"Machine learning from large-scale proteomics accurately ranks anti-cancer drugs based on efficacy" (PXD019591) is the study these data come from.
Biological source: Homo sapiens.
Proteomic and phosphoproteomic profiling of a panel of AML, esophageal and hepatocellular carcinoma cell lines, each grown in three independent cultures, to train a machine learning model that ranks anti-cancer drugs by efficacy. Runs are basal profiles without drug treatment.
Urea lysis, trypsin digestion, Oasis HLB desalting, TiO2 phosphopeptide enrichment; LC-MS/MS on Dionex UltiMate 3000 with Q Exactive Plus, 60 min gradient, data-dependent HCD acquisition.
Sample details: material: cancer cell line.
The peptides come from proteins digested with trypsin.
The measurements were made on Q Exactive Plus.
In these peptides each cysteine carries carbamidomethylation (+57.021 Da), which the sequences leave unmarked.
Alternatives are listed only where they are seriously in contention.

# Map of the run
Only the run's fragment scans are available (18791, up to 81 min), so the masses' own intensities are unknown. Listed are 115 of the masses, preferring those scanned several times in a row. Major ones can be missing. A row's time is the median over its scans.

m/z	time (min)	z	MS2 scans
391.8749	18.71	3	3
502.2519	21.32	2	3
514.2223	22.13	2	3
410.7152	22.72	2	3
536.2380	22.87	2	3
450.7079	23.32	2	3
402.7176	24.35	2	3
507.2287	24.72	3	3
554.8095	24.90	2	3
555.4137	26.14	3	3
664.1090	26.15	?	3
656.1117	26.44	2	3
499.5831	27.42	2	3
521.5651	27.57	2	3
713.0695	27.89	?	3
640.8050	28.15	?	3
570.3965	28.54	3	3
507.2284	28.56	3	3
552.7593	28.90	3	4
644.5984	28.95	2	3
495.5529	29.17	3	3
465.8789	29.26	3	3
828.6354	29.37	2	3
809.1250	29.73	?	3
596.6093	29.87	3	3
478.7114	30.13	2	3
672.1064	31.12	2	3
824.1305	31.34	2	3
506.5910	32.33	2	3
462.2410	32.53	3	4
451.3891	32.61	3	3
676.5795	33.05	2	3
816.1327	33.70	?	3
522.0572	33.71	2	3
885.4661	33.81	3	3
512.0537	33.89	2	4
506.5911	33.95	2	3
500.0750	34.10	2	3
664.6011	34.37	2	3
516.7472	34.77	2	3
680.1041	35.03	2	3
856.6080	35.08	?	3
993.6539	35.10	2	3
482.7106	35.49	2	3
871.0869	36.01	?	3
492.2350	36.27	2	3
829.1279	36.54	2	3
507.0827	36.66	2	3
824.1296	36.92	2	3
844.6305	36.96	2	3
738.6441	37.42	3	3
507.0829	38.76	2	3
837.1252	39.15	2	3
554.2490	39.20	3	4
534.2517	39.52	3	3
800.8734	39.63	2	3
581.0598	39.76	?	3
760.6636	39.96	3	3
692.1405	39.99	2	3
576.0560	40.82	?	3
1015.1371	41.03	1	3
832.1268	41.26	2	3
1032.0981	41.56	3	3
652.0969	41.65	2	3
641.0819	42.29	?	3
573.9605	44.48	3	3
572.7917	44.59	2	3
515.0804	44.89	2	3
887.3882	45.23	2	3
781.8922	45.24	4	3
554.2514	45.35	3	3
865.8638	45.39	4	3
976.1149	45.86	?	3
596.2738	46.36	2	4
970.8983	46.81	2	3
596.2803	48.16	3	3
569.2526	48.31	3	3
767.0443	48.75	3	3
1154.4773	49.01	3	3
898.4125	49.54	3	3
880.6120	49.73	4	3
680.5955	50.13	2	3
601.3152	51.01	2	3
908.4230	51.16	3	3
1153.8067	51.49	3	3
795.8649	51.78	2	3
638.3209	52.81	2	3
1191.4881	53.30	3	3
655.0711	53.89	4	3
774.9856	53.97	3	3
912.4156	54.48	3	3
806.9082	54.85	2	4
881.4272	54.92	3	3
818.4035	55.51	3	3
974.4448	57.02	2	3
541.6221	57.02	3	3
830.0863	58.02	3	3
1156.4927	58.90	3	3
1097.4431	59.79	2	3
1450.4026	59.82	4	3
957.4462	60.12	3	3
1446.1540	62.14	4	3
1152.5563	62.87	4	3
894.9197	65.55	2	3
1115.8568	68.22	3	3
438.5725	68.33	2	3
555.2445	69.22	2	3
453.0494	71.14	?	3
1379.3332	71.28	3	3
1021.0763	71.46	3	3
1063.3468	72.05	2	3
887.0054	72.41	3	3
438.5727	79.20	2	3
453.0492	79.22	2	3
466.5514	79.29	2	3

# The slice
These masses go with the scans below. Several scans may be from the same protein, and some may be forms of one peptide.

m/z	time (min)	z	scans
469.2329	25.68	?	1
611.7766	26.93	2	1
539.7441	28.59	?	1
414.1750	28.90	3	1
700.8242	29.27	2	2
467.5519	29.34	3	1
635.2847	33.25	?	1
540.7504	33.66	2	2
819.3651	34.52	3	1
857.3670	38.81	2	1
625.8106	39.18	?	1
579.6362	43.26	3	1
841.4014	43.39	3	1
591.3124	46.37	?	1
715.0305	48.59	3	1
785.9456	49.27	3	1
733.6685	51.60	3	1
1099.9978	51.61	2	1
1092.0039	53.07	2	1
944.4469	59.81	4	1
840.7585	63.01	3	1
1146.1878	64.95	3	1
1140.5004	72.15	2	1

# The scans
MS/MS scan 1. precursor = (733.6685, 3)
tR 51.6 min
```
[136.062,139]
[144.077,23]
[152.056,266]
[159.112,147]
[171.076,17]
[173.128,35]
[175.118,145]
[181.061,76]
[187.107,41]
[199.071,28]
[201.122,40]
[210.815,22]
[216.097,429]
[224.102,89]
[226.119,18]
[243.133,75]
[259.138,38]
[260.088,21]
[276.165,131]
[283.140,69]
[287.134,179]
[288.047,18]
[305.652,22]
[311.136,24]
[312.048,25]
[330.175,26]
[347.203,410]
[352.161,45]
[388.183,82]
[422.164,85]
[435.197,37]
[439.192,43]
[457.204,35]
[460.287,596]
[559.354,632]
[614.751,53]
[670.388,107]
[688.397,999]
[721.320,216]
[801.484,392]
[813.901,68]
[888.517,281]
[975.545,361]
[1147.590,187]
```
Putative IDs:
1. SQATS(+79.97)PGQTNGDSSLEVLATR	70%
2. SQATSPGQT(+79.97)NGDSSLEVLATR	25%
The site of the modification is ambiguous.
Fragment annotation (first sequence):
internal SL-CO 173.128
y1 175.118
b2-NH3 199.071
internal SL 201.122
b2 216.097
internal LE 243.133
a3 259.138
internal GDS 260.088
y2 276.165
internal PGQ 283.140
b3 287.134
y3-NH3 330.175
y3 347.203
b4 388.183
b5-H3PO4 457.204
y4 460.287
y5 559.354
y6-H2O 670.388
y6 688.397
y7 801.484
y16-H2O++ 813.901
y8 888.517
y9 975.545
y11 1147.590

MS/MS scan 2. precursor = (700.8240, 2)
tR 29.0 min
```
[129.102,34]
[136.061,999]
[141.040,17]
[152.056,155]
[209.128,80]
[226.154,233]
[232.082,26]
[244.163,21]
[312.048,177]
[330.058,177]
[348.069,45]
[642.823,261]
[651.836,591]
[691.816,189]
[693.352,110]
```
Putative IDs:
1. KPS(+79.97)DSLSVASSSR	35%
2. KPSDS(+79.97)LSVASSSR	20%
The site of the modification is ambiguous.
Fragment annotation (first sequence):
b2-NH3 209.128
b2 226.154
prec-H3PO4++ 651.836
prec-H2O++ 691.816
y7 693.352

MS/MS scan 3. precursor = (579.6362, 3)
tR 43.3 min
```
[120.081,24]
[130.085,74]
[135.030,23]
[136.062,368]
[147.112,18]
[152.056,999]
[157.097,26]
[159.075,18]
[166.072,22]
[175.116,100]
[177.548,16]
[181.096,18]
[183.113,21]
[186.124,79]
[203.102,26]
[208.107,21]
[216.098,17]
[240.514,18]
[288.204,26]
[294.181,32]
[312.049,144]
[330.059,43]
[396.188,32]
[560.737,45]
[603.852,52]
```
Putative IDs: not identified

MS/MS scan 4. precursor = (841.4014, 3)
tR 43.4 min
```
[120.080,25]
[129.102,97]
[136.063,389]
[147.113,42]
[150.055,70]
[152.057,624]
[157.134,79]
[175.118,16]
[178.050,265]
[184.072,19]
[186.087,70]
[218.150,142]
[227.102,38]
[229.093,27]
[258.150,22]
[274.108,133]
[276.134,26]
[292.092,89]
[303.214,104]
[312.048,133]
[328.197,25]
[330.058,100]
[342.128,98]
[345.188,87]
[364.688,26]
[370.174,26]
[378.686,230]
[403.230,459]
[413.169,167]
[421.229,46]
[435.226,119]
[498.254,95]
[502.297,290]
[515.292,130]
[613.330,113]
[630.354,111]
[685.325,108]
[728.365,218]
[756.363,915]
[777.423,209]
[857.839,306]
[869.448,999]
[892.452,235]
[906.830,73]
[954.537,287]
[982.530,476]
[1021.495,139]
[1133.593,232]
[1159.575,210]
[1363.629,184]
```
Putative IDs: no reliable match

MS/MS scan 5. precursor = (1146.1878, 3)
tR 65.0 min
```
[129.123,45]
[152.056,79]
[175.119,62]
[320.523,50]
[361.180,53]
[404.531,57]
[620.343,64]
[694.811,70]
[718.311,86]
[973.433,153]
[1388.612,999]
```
Putative IDs:
1. WTPKS(+79.97)PLDPDSGLLSCTLPNGFGGQSGPEGER	30%
2. WT(+79.97)PKSPLDPDSGLLSCTLPNGFGGQSGPEGER	15%
The site of the modification is ambiguous.
Fragment annotation (first sequence):
y1 175.119
y3 361.180
y14++ 694.811
internal PKS(+79.97)PLD 718.311
y10 973.433
y14 1388.612

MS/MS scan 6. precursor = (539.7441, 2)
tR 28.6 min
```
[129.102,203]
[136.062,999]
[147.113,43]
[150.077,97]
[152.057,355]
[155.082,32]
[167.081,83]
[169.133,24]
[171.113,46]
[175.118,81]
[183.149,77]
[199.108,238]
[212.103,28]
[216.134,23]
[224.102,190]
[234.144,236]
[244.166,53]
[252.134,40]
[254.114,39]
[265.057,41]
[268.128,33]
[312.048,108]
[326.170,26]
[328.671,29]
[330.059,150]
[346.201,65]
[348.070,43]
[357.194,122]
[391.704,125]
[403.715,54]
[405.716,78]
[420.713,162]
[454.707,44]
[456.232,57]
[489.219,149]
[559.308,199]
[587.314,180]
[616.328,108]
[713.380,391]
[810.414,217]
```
Putative IDs:
1. TPS(+79.97)PGPVESK	99%
Fragment annotation:
y1-H2O 129.102
y1 147.113
a2 171.113
b2 199.108
y2-H2O 216.134
y2 234.144
internal PGP 252.134
b3-H3PO4 268.128
internal PVE 326.170
y7++ 357.194
y8-H3PO4++ 391.704
y9++ 489.219
y5 559.308
y6 616.328
y7 713.380

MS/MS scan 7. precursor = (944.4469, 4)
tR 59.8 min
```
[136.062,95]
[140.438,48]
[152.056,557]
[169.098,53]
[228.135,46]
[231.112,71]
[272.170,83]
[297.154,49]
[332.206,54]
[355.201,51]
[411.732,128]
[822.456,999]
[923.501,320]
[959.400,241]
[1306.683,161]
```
Putative IDs:
1. AHSS(+79.97)PASLQLGAVS(+79.97)PGTLT(+79.97)PTGVVSGPAATPTAQHLR	20%
2. AHS(+79.97)SPASLQLGAVS(+79.97)PGTLT(+79.97)PTGVVSGPAATPTAQHLR	5%
3. AHSSPAS(+79.97)LQLGAVS(+79.97)PGTLT(+79.97)PTGVVSGPAATPTAQHLR	5%
The site of the modification is ambiguous.
Fragment annotation (first sequence):
internal PA 169.098
internal GAV 228.135
internal GPAA 297.154
y7++ 411.732
y7 822.456
y8 923.501
b9 959.400
y13 1306.683

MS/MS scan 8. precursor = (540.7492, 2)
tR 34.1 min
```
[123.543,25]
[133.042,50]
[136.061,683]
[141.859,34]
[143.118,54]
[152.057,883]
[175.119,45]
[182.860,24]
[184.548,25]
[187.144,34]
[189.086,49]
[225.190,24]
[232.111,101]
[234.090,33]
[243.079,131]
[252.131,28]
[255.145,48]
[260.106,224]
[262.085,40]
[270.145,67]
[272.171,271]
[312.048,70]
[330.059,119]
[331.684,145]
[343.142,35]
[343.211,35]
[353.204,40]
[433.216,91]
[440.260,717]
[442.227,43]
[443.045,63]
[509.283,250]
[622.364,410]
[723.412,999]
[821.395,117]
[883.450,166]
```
Putative IDs:
1. VCTIS(+79.97)PAPR	99%
Fragment annotation:
Imm-C(cam) 133.042
y1 175.119
a2 232.111
internal CT-CO 234.090
y2-NH3 255.145
b2 260.106
internal CT 262.085
y2 272.171
b3-H2O 343.142
y3 343.211
y4 440.260
y8-H3PO4++ 442.227
y5-H3PO4 509.283
y6-H3PO4 622.364
y7-H3PO4 723.412
y7 821.395
y8-H3PO4 883.450

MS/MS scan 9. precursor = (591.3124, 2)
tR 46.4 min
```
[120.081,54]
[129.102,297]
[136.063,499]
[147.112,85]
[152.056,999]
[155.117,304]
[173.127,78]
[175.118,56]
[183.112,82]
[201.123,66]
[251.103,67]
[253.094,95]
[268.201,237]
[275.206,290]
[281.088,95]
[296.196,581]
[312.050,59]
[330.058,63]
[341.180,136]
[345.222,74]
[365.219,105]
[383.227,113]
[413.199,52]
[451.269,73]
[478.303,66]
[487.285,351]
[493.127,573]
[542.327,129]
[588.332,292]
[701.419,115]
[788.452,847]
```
Putative IDs:
1. S(+79.97)LLSLTPDKK	99%
Fragment annotation:
y1-H2O 129.102
y1 147.112
internal LS-CO 173.127
b2-H3PO4 183.112
internal LS 201.123
a2 253.094
y2 275.206
b2 281.088
b3-H3PO4 296.196
internal PDK 341.180
b4-H3PO4 383.227
y8++ 451.269
y4 487.285
prec-H3PO4++ 542.327
y5 588.332
y6 701.419
y7 788.452

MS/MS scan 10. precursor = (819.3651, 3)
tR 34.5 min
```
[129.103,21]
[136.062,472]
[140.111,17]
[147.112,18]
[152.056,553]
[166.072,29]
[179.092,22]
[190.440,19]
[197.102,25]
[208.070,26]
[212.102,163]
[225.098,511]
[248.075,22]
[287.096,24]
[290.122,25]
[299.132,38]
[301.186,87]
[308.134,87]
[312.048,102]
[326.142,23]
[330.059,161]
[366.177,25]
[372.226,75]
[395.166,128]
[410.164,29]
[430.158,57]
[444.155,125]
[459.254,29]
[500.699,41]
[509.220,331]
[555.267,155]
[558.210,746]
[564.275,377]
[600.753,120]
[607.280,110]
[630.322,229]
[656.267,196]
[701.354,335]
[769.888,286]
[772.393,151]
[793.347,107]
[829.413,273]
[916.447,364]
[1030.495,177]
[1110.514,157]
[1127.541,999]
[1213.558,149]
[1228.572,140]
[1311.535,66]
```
Putative IDs:
1. SHTS(+79.97)EGAHLDITPNSGAAGNSAGPK	90%
2. SHT(+79.97)SEGAHLDITPNSGAAGNSAGPK	10%
The site of the modification is ambiguous.
Fragment annotation (first sequence):
y1-H2O 129.103
y1 147.112
a2 197.102
internal PN 212.102
b2 225.098
internal PNS 299.132
y3 301.186
b3-H2O 308.134
b3 326.142
internal HLD 366.177
y4 372.226
b4-H3PO4 395.166
b8++ 444.155
y5 459.254
b9++ 500.699
b10-H3PO4++ 509.220
y13-H2O++ 555.267
b10++ 558.210
y13++ 564.275
y7 630.322
b12-H2O++ 656.267
y8 701.354
y9 772.393
y10 829.413
y11 916.447
y12 1030.495
y13-NH3 1110.514
y13 1127.541
b12-H2O 1311.535

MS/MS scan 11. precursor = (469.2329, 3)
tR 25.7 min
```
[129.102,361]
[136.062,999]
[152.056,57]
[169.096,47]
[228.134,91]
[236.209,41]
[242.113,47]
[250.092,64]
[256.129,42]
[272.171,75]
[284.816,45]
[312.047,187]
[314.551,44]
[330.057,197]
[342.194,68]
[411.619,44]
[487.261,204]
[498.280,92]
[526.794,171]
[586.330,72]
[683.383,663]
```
Putative IDs:
1. S(+79.97)SVGPSKPVSQPR	50%
2. SS(+79.97)VGPSKPVSQPR	50%
The site of the modification is ambiguous.
Fragment annotation (first sequence):
internal GPS 242.113
b3-H3PO4 256.129
y2 272.171
y6++ 342.194
y4 487.261
y9++ 498.280
y10++ 526.794
y5 586.330
y6 683.383

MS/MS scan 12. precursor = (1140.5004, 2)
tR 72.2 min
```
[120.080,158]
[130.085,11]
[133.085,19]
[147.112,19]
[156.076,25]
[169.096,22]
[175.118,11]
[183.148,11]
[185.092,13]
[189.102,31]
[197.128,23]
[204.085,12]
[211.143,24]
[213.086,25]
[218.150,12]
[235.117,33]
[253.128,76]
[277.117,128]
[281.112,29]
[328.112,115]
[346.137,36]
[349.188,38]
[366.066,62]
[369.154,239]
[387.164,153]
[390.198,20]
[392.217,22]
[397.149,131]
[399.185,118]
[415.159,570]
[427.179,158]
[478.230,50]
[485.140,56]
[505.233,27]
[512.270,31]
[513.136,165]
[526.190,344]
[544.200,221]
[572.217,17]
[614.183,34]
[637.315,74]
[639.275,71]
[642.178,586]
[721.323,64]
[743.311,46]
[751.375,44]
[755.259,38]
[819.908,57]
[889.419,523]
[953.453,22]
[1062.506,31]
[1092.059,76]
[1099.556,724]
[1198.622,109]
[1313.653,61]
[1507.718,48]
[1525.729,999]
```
Putative IDs:
1. (-17.03)-QSS(+79.97)FEIPDDVPLPAGWEMAK	55%
2. (-17.03)-QS(+79.97)SFEIPDDVPLPAGWEMAK	45%
The site of the modification is ambiguous.
Fragment annotation (first sequence):
Imm-F 120.080
y1-NH3 130.085
y1 147.112
internal PA 169.096
internal IP-CO 183.148
internal PD-CO 185.092
internal VP 197.128
internal IP 211.143
internal PD 213.086
y2 218.150
internal FE 277.117
internal PDD 328.112
y3 349.188
b3 366.066
internal FEI 390.198
b4-H3PO4 415.159
internal PDDV 427.179
y4 478.230
a4 485.140
b4 513.136
b5-H3PO4 544.200
a5 614.183
internal PDDVPL 637.315
b5 642.178
y6 721.323
b6 755.259
y15++ 819.908
y8 889.419
y10 1099.556
y11 1198.622
y12 1313.653
y14-H2O 1507.718
y14 1525.729

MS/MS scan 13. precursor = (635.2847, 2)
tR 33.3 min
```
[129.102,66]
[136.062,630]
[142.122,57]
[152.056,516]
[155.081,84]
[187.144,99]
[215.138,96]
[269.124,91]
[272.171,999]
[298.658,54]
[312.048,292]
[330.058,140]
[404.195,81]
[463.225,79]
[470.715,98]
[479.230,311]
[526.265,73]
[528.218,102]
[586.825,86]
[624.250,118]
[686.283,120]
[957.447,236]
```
Putative IDs:
1. ITPGNYGNT(+79.97)PR	90%
Fragment annotation:
internal PG 155.081
a2 187.144
b2 215.138
internal PGN 269.124
y2 272.171
y9-H3PO4++ 479.230
y5-H3PO4 526.265
y9++ 528.218
y5 624.250
y9-H3PO4 957.447

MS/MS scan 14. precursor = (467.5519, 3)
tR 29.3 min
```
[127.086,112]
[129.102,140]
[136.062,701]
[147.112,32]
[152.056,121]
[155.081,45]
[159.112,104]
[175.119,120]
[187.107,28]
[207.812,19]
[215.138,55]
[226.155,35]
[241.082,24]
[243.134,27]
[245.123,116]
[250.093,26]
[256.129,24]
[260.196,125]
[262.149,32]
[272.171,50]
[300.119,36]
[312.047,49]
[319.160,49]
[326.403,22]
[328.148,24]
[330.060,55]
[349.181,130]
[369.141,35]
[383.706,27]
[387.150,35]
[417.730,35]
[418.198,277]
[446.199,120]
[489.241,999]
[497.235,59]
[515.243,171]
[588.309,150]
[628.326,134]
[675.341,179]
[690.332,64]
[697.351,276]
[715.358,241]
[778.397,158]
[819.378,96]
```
Putative IDs:
1. KPSDSLSVAS(+79.97)SSR	98%
Fragment annotation:
internal SV-CO 159.112
y1 175.119
internal SV 187.107
b2 226.155
y2-NH3 245.123
y2 262.149
internal PSD 300.119
y3 349.181
internal PSDS 387.150
y4-H3PO4 418.198
y5-H3PO4 489.241
b5-H2O 497.235
b5 515.243
y6-H3PO4 588.309
b6 628.326
y7-H3PO4 675.341
b7-H2O 697.351
b7 715.358

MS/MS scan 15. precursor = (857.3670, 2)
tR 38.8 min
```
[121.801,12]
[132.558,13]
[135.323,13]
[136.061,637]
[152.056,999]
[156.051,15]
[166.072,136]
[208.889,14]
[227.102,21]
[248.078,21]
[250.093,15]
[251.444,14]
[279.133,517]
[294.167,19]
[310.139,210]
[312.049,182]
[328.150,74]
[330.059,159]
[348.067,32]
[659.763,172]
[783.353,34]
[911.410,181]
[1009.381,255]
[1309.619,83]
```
Putative IDs:
1. RHS(+79.97)YAGEQPETVPY	85%
Fragment annotation:
y2 279.133
b2 294.167
internal PET-H2O 310.139
internal PET 328.150
b11-H2O++ 659.763
b7-H3PO4 783.353
b8-H3PO4 911.410
b8 1009.381

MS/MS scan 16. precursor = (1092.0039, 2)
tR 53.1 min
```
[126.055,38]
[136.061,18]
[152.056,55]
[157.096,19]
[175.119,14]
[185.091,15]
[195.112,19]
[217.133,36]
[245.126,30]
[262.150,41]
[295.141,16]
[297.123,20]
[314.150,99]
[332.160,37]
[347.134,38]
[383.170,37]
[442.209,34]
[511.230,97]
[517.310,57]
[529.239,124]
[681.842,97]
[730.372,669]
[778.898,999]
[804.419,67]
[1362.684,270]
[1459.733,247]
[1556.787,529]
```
Putative IDs:
1. AGS(+79.97)PFSPPPSSSSLTGEAAISR	75%
2. AGSPFS(+79.97)PPPSSSSLTGEAAISR	15%
The site of the modification is ambiguous.
Fragment annotation (first sequence):
internal SP-CO 157.096
y1 175.119
internal SP 185.091
internal PP 195.112
y2-NH3 245.126
y2 262.150
b4-H3PO4 295.141
internal PFS-H2O 314.150
internal PFS 332.160
b5-H3PO4 442.209
y5 517.310
b6-H3PO4 529.239
y14++ 681.842
y15++ 730.372
y16++ 778.898
y8 804.419
y14 1362.684
y15 1459.733
y16 1556.787

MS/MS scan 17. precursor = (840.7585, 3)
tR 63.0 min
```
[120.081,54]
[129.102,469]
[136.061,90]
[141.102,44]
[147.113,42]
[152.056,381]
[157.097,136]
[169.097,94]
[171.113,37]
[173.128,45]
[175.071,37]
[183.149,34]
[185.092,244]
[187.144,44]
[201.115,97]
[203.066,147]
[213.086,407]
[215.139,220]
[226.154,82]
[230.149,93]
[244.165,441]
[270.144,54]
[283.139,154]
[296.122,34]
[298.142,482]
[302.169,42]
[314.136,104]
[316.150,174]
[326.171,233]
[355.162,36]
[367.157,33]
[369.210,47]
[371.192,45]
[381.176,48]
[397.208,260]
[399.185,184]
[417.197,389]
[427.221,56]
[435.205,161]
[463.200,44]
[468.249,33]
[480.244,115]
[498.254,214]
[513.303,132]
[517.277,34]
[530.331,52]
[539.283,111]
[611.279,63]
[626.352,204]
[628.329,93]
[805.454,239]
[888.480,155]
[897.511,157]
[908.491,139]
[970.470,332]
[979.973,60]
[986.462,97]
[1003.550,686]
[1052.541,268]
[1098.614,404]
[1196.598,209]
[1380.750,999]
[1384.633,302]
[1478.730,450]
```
Putative IDs:
1. DSITPDIATKPGQPLFLDSIS(+79.97)PK	85%
2. DSITPDIATKPGQPLFLDS(+79.97)ISPK	10%
The site of the modification is ambiguous.
Fragment annotation (first sequence):
Imm-F 120.081
y1-H2O 129.102
y1 147.113
y3-H3PO4++ 157.097
a2 175.071
internal PD-CO 185.092
internal IT-CO 187.144
b2 203.066
internal PD 213.086
internal IT 215.139
y2-H2O 226.154
internal TK 230.149
y2 244.165
internal PGQ 283.139
internal TPD-H2O 296.122
b3-H2O 298.142
internal SIT 302.169
internal TPD 314.136
b3 316.150
internal PDI 326.171
internal PDIA 397.208
b4-H2O 399.185
b4 417.197
internal ITPD 427.221
internal PDIAT 498.254
y5-H3PO4 513.303
y5 611.279
internal PDIATK 626.352
y6-H3PO4 628.329
y15-H3PO4++ 805.454
y8-H3PO4 888.480
y17-H3PO4++ 897.511
y8 986.462
y19-H3PO4++ 1003.550
y19++ 1052.541
y10-H3PO4 1098.614
b12 1196.598
y13-H3PO4 1380.750
y13 1478.730

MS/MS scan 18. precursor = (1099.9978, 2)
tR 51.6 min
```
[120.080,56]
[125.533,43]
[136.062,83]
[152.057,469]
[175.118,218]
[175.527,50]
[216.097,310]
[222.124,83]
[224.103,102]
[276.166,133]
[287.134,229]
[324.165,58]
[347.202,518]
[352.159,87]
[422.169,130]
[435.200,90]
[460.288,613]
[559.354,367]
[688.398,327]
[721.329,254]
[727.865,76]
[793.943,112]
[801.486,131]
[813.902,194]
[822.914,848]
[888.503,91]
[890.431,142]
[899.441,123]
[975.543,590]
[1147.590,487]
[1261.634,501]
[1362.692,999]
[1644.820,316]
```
Putative IDs:
1. SQATS(+79.97)PGQTNGDSSLEVLATR	75%
2. SQAT(+79.97)SPGQTNGDSSLEVLATR	20%
The site of the modification is ambiguous.
Fragment annotation (first sequence):
y1 175.118
b2 216.097
y2 276.166
b3 287.134
y3 347.202
y4 460.288
y5 559.354
y6 688.398
y7 801.486
y16-H2O++ 813.902
y16++ 822.914
y8 888.503
y9 975.543
y11 1147.590
y12 1261.634
y13 1362.692
y16 1644.820

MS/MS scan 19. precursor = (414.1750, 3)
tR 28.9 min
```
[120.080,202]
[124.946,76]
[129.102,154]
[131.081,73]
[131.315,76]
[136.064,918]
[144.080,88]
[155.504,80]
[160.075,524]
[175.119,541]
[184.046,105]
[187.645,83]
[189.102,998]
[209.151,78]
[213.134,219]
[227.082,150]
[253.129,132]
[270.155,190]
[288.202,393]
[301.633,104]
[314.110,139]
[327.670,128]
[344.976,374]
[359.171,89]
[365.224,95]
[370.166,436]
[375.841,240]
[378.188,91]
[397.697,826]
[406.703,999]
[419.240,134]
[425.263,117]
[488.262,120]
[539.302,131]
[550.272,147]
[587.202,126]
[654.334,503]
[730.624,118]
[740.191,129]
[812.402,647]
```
Putative IDs:
1. S(+79.97)FNGTDNHIR	99%
Fragment annotation:
Imm-F 120.080
y1 175.119
y3++ 213.134
y4++ 270.155
y2 288.202
y5++ 327.670
y6++ 378.188
y7-H2O++ 397.697
y7++ 406.703
y3 425.263
y4 539.302
y5 654.334
y7 812.402

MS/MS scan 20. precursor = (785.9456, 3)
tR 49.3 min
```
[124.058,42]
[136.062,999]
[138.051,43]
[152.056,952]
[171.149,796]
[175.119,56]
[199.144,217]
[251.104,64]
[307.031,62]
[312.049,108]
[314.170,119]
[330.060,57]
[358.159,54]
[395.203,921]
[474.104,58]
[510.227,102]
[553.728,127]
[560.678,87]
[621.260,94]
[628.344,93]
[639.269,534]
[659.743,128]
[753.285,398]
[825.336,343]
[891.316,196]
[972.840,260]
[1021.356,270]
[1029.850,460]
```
Putative IDs: none found

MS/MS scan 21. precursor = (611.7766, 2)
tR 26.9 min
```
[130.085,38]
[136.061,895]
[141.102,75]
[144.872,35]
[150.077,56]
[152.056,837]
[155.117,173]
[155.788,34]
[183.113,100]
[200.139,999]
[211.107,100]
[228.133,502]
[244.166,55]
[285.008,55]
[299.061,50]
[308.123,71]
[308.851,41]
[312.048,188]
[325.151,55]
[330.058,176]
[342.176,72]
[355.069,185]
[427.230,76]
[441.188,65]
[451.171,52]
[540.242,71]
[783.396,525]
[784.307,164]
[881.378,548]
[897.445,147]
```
Putative IDs:
1. NINPSTANS(+79.97)PK	80%
Fragment annotation:
y1-NH3 130.085
a2 200.139
b2-NH3 211.107
b2 228.133
y2 244.166
b3-NH3 325.151
b3 342.176
y4-H3PO4 427.230
y8++ 441.188
y8-H3PO4 783.396
y8 881.378
y9-H3PO4 897.445

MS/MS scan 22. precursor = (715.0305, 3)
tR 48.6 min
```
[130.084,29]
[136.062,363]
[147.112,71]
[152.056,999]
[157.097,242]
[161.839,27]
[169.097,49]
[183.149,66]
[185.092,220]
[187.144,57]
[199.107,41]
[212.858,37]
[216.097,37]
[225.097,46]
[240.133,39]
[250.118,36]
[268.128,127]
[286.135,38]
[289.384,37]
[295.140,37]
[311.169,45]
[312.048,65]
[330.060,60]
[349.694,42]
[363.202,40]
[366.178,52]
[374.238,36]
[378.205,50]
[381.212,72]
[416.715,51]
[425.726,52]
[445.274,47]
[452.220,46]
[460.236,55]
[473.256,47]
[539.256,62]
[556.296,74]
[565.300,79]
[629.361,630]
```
Putative IDs:
1. SPTLSQVHSPLVTS(+79.97)PSANLK	50%
2. SPTLSQVHS(+79.97)PLVTSPSANLK	25%
3. SPTLSQVHSPLVT(+79.97)SPSANLK	5%
The site of the modification is ambiguous.
Fragment annotation (first sequence):
y1-NH3 130.084
y1 147.112
a2 157.097
b2 185.092
internal PT 199.107
internal SQ 216.097
internal HS 225.097
b3-H2O 268.128
b3 286.135
y7-H3PO4++ 349.694
y3 374.238
b4-H2O 381.212
b8-H2O++ 416.715
b8++ 425.726
y4 445.274
internal SQVH 452.220
b9-H2O++ 460.236
b11-H2O++ 565.300
y6 629.361

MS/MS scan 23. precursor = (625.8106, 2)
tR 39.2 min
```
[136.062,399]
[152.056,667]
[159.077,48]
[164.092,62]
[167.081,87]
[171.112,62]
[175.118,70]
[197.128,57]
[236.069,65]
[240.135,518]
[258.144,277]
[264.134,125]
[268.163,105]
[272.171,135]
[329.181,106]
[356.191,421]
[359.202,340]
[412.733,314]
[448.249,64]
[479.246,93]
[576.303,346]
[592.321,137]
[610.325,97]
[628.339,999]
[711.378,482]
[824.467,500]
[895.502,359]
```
Putative IDs:
1. ASVALT(+79.97)PTAPSR	99%
Fragment annotation:
b2 159.077
internal VA 171.112
y1 175.118
b3-H2O 240.135
b3 258.144
b4 329.181
y7-H3PO4++ 356.191
y3 359.202
y8-H3PO4++ 412.733
y9-H3PO4++ 448.249
y6-H2O 610.325
y6 628.339
y7-H3PO4 711.378
y8-H3PO4 824.467
y9-H3PO4 895.502

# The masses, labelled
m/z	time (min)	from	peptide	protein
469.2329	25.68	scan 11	S(+79.97)SVGPSKPVSQPR (site uncertain)	SPIN1
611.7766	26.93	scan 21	NINPSTANS(+79.97)PK (uncertain)	YAP1, if the peptide is right
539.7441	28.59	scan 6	TPS(+79.97)PGPVESK	FAM83B
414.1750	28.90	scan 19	S(+79.97)FNGTDNHIR	FAM83B
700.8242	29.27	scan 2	KPS(+79.97)DSLSVASSSR (only a guess)	FAM83B, if the peptide is right
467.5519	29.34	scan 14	KPSDSLSVAS(+79.97)SSR	FAM83B
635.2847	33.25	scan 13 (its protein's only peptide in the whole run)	ITPGNYGNT(+79.97)PR	TUT7 (rests on one peptide)
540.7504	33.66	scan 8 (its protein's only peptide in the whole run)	VCTIS(+79.97)PAPR	CBFA2T2 (rests on one peptide)
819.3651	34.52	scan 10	SHTS(+79.97)EGAHLDITPNSGAAGNSAGPK (site uncertain)	NDRG1
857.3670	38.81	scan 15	RHS(+79.97)YAGEQPETVPY	FAM83B
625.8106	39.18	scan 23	ASVALT(+79.97)PTAPSR	ITPRID2
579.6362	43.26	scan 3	unknown	-
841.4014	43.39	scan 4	unknown	-
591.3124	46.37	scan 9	S(+79.97)LLSLTPDKK	FAM83B
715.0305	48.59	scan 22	SPTLSQVHSPLVTS(+79.97)PSANLK (site uncertain)	BCL9L
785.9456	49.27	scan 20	unknown	-
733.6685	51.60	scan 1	SQATS(+79.97)PGQTNGDSSLEVLATR (site uncertain)	PDLIM2
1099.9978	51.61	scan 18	SQATS(+79.97)PGQTNGDSSLEVLATR (site uncertain)	PDLIM2
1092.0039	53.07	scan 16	AGS(+79.97)PFSPPPSSSSLTGEAAISR (site uncertain)	PDLIM2
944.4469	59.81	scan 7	AHSS(+79.97)PASLQLGAVS(+79.97)PGTLT(+79.97)PTGVVSGPAATPTAQHLR (only a guess)	YAP1, if the peptide is right
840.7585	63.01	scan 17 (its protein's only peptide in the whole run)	DSITPDIATKPGQPLFLDSIS(+79.97)PK (site uncertain)	ZNF800 (rests on one peptide)
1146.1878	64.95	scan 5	WTPKS(+79.97)PLDPDSGLLSCTLPNGFGGQSGPEGER (only a guess)	SENP3, if the peptide is right
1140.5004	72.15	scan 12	(-17.03)-QSS(+79.97)FEIPDDVPLPAGWEMAK (site uncertain)	YAP1

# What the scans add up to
- Scans 1, 16 and 18: 2 peptides of PDZ and LIM domain protein 2 (PDLIM2, Q96JY6). These scans cover residues 83-103 and 132-153 of its 352 residues.
- Scans 6, 9, 14, 15 and 19: 5 peptides of Protein FAM83B (FAM83B, Q5T0W9). These scans cover residues 386-399, 418-430, 466-475, 777-786 and 867-876 of its 1011 residues. Scan 2 may belong here too.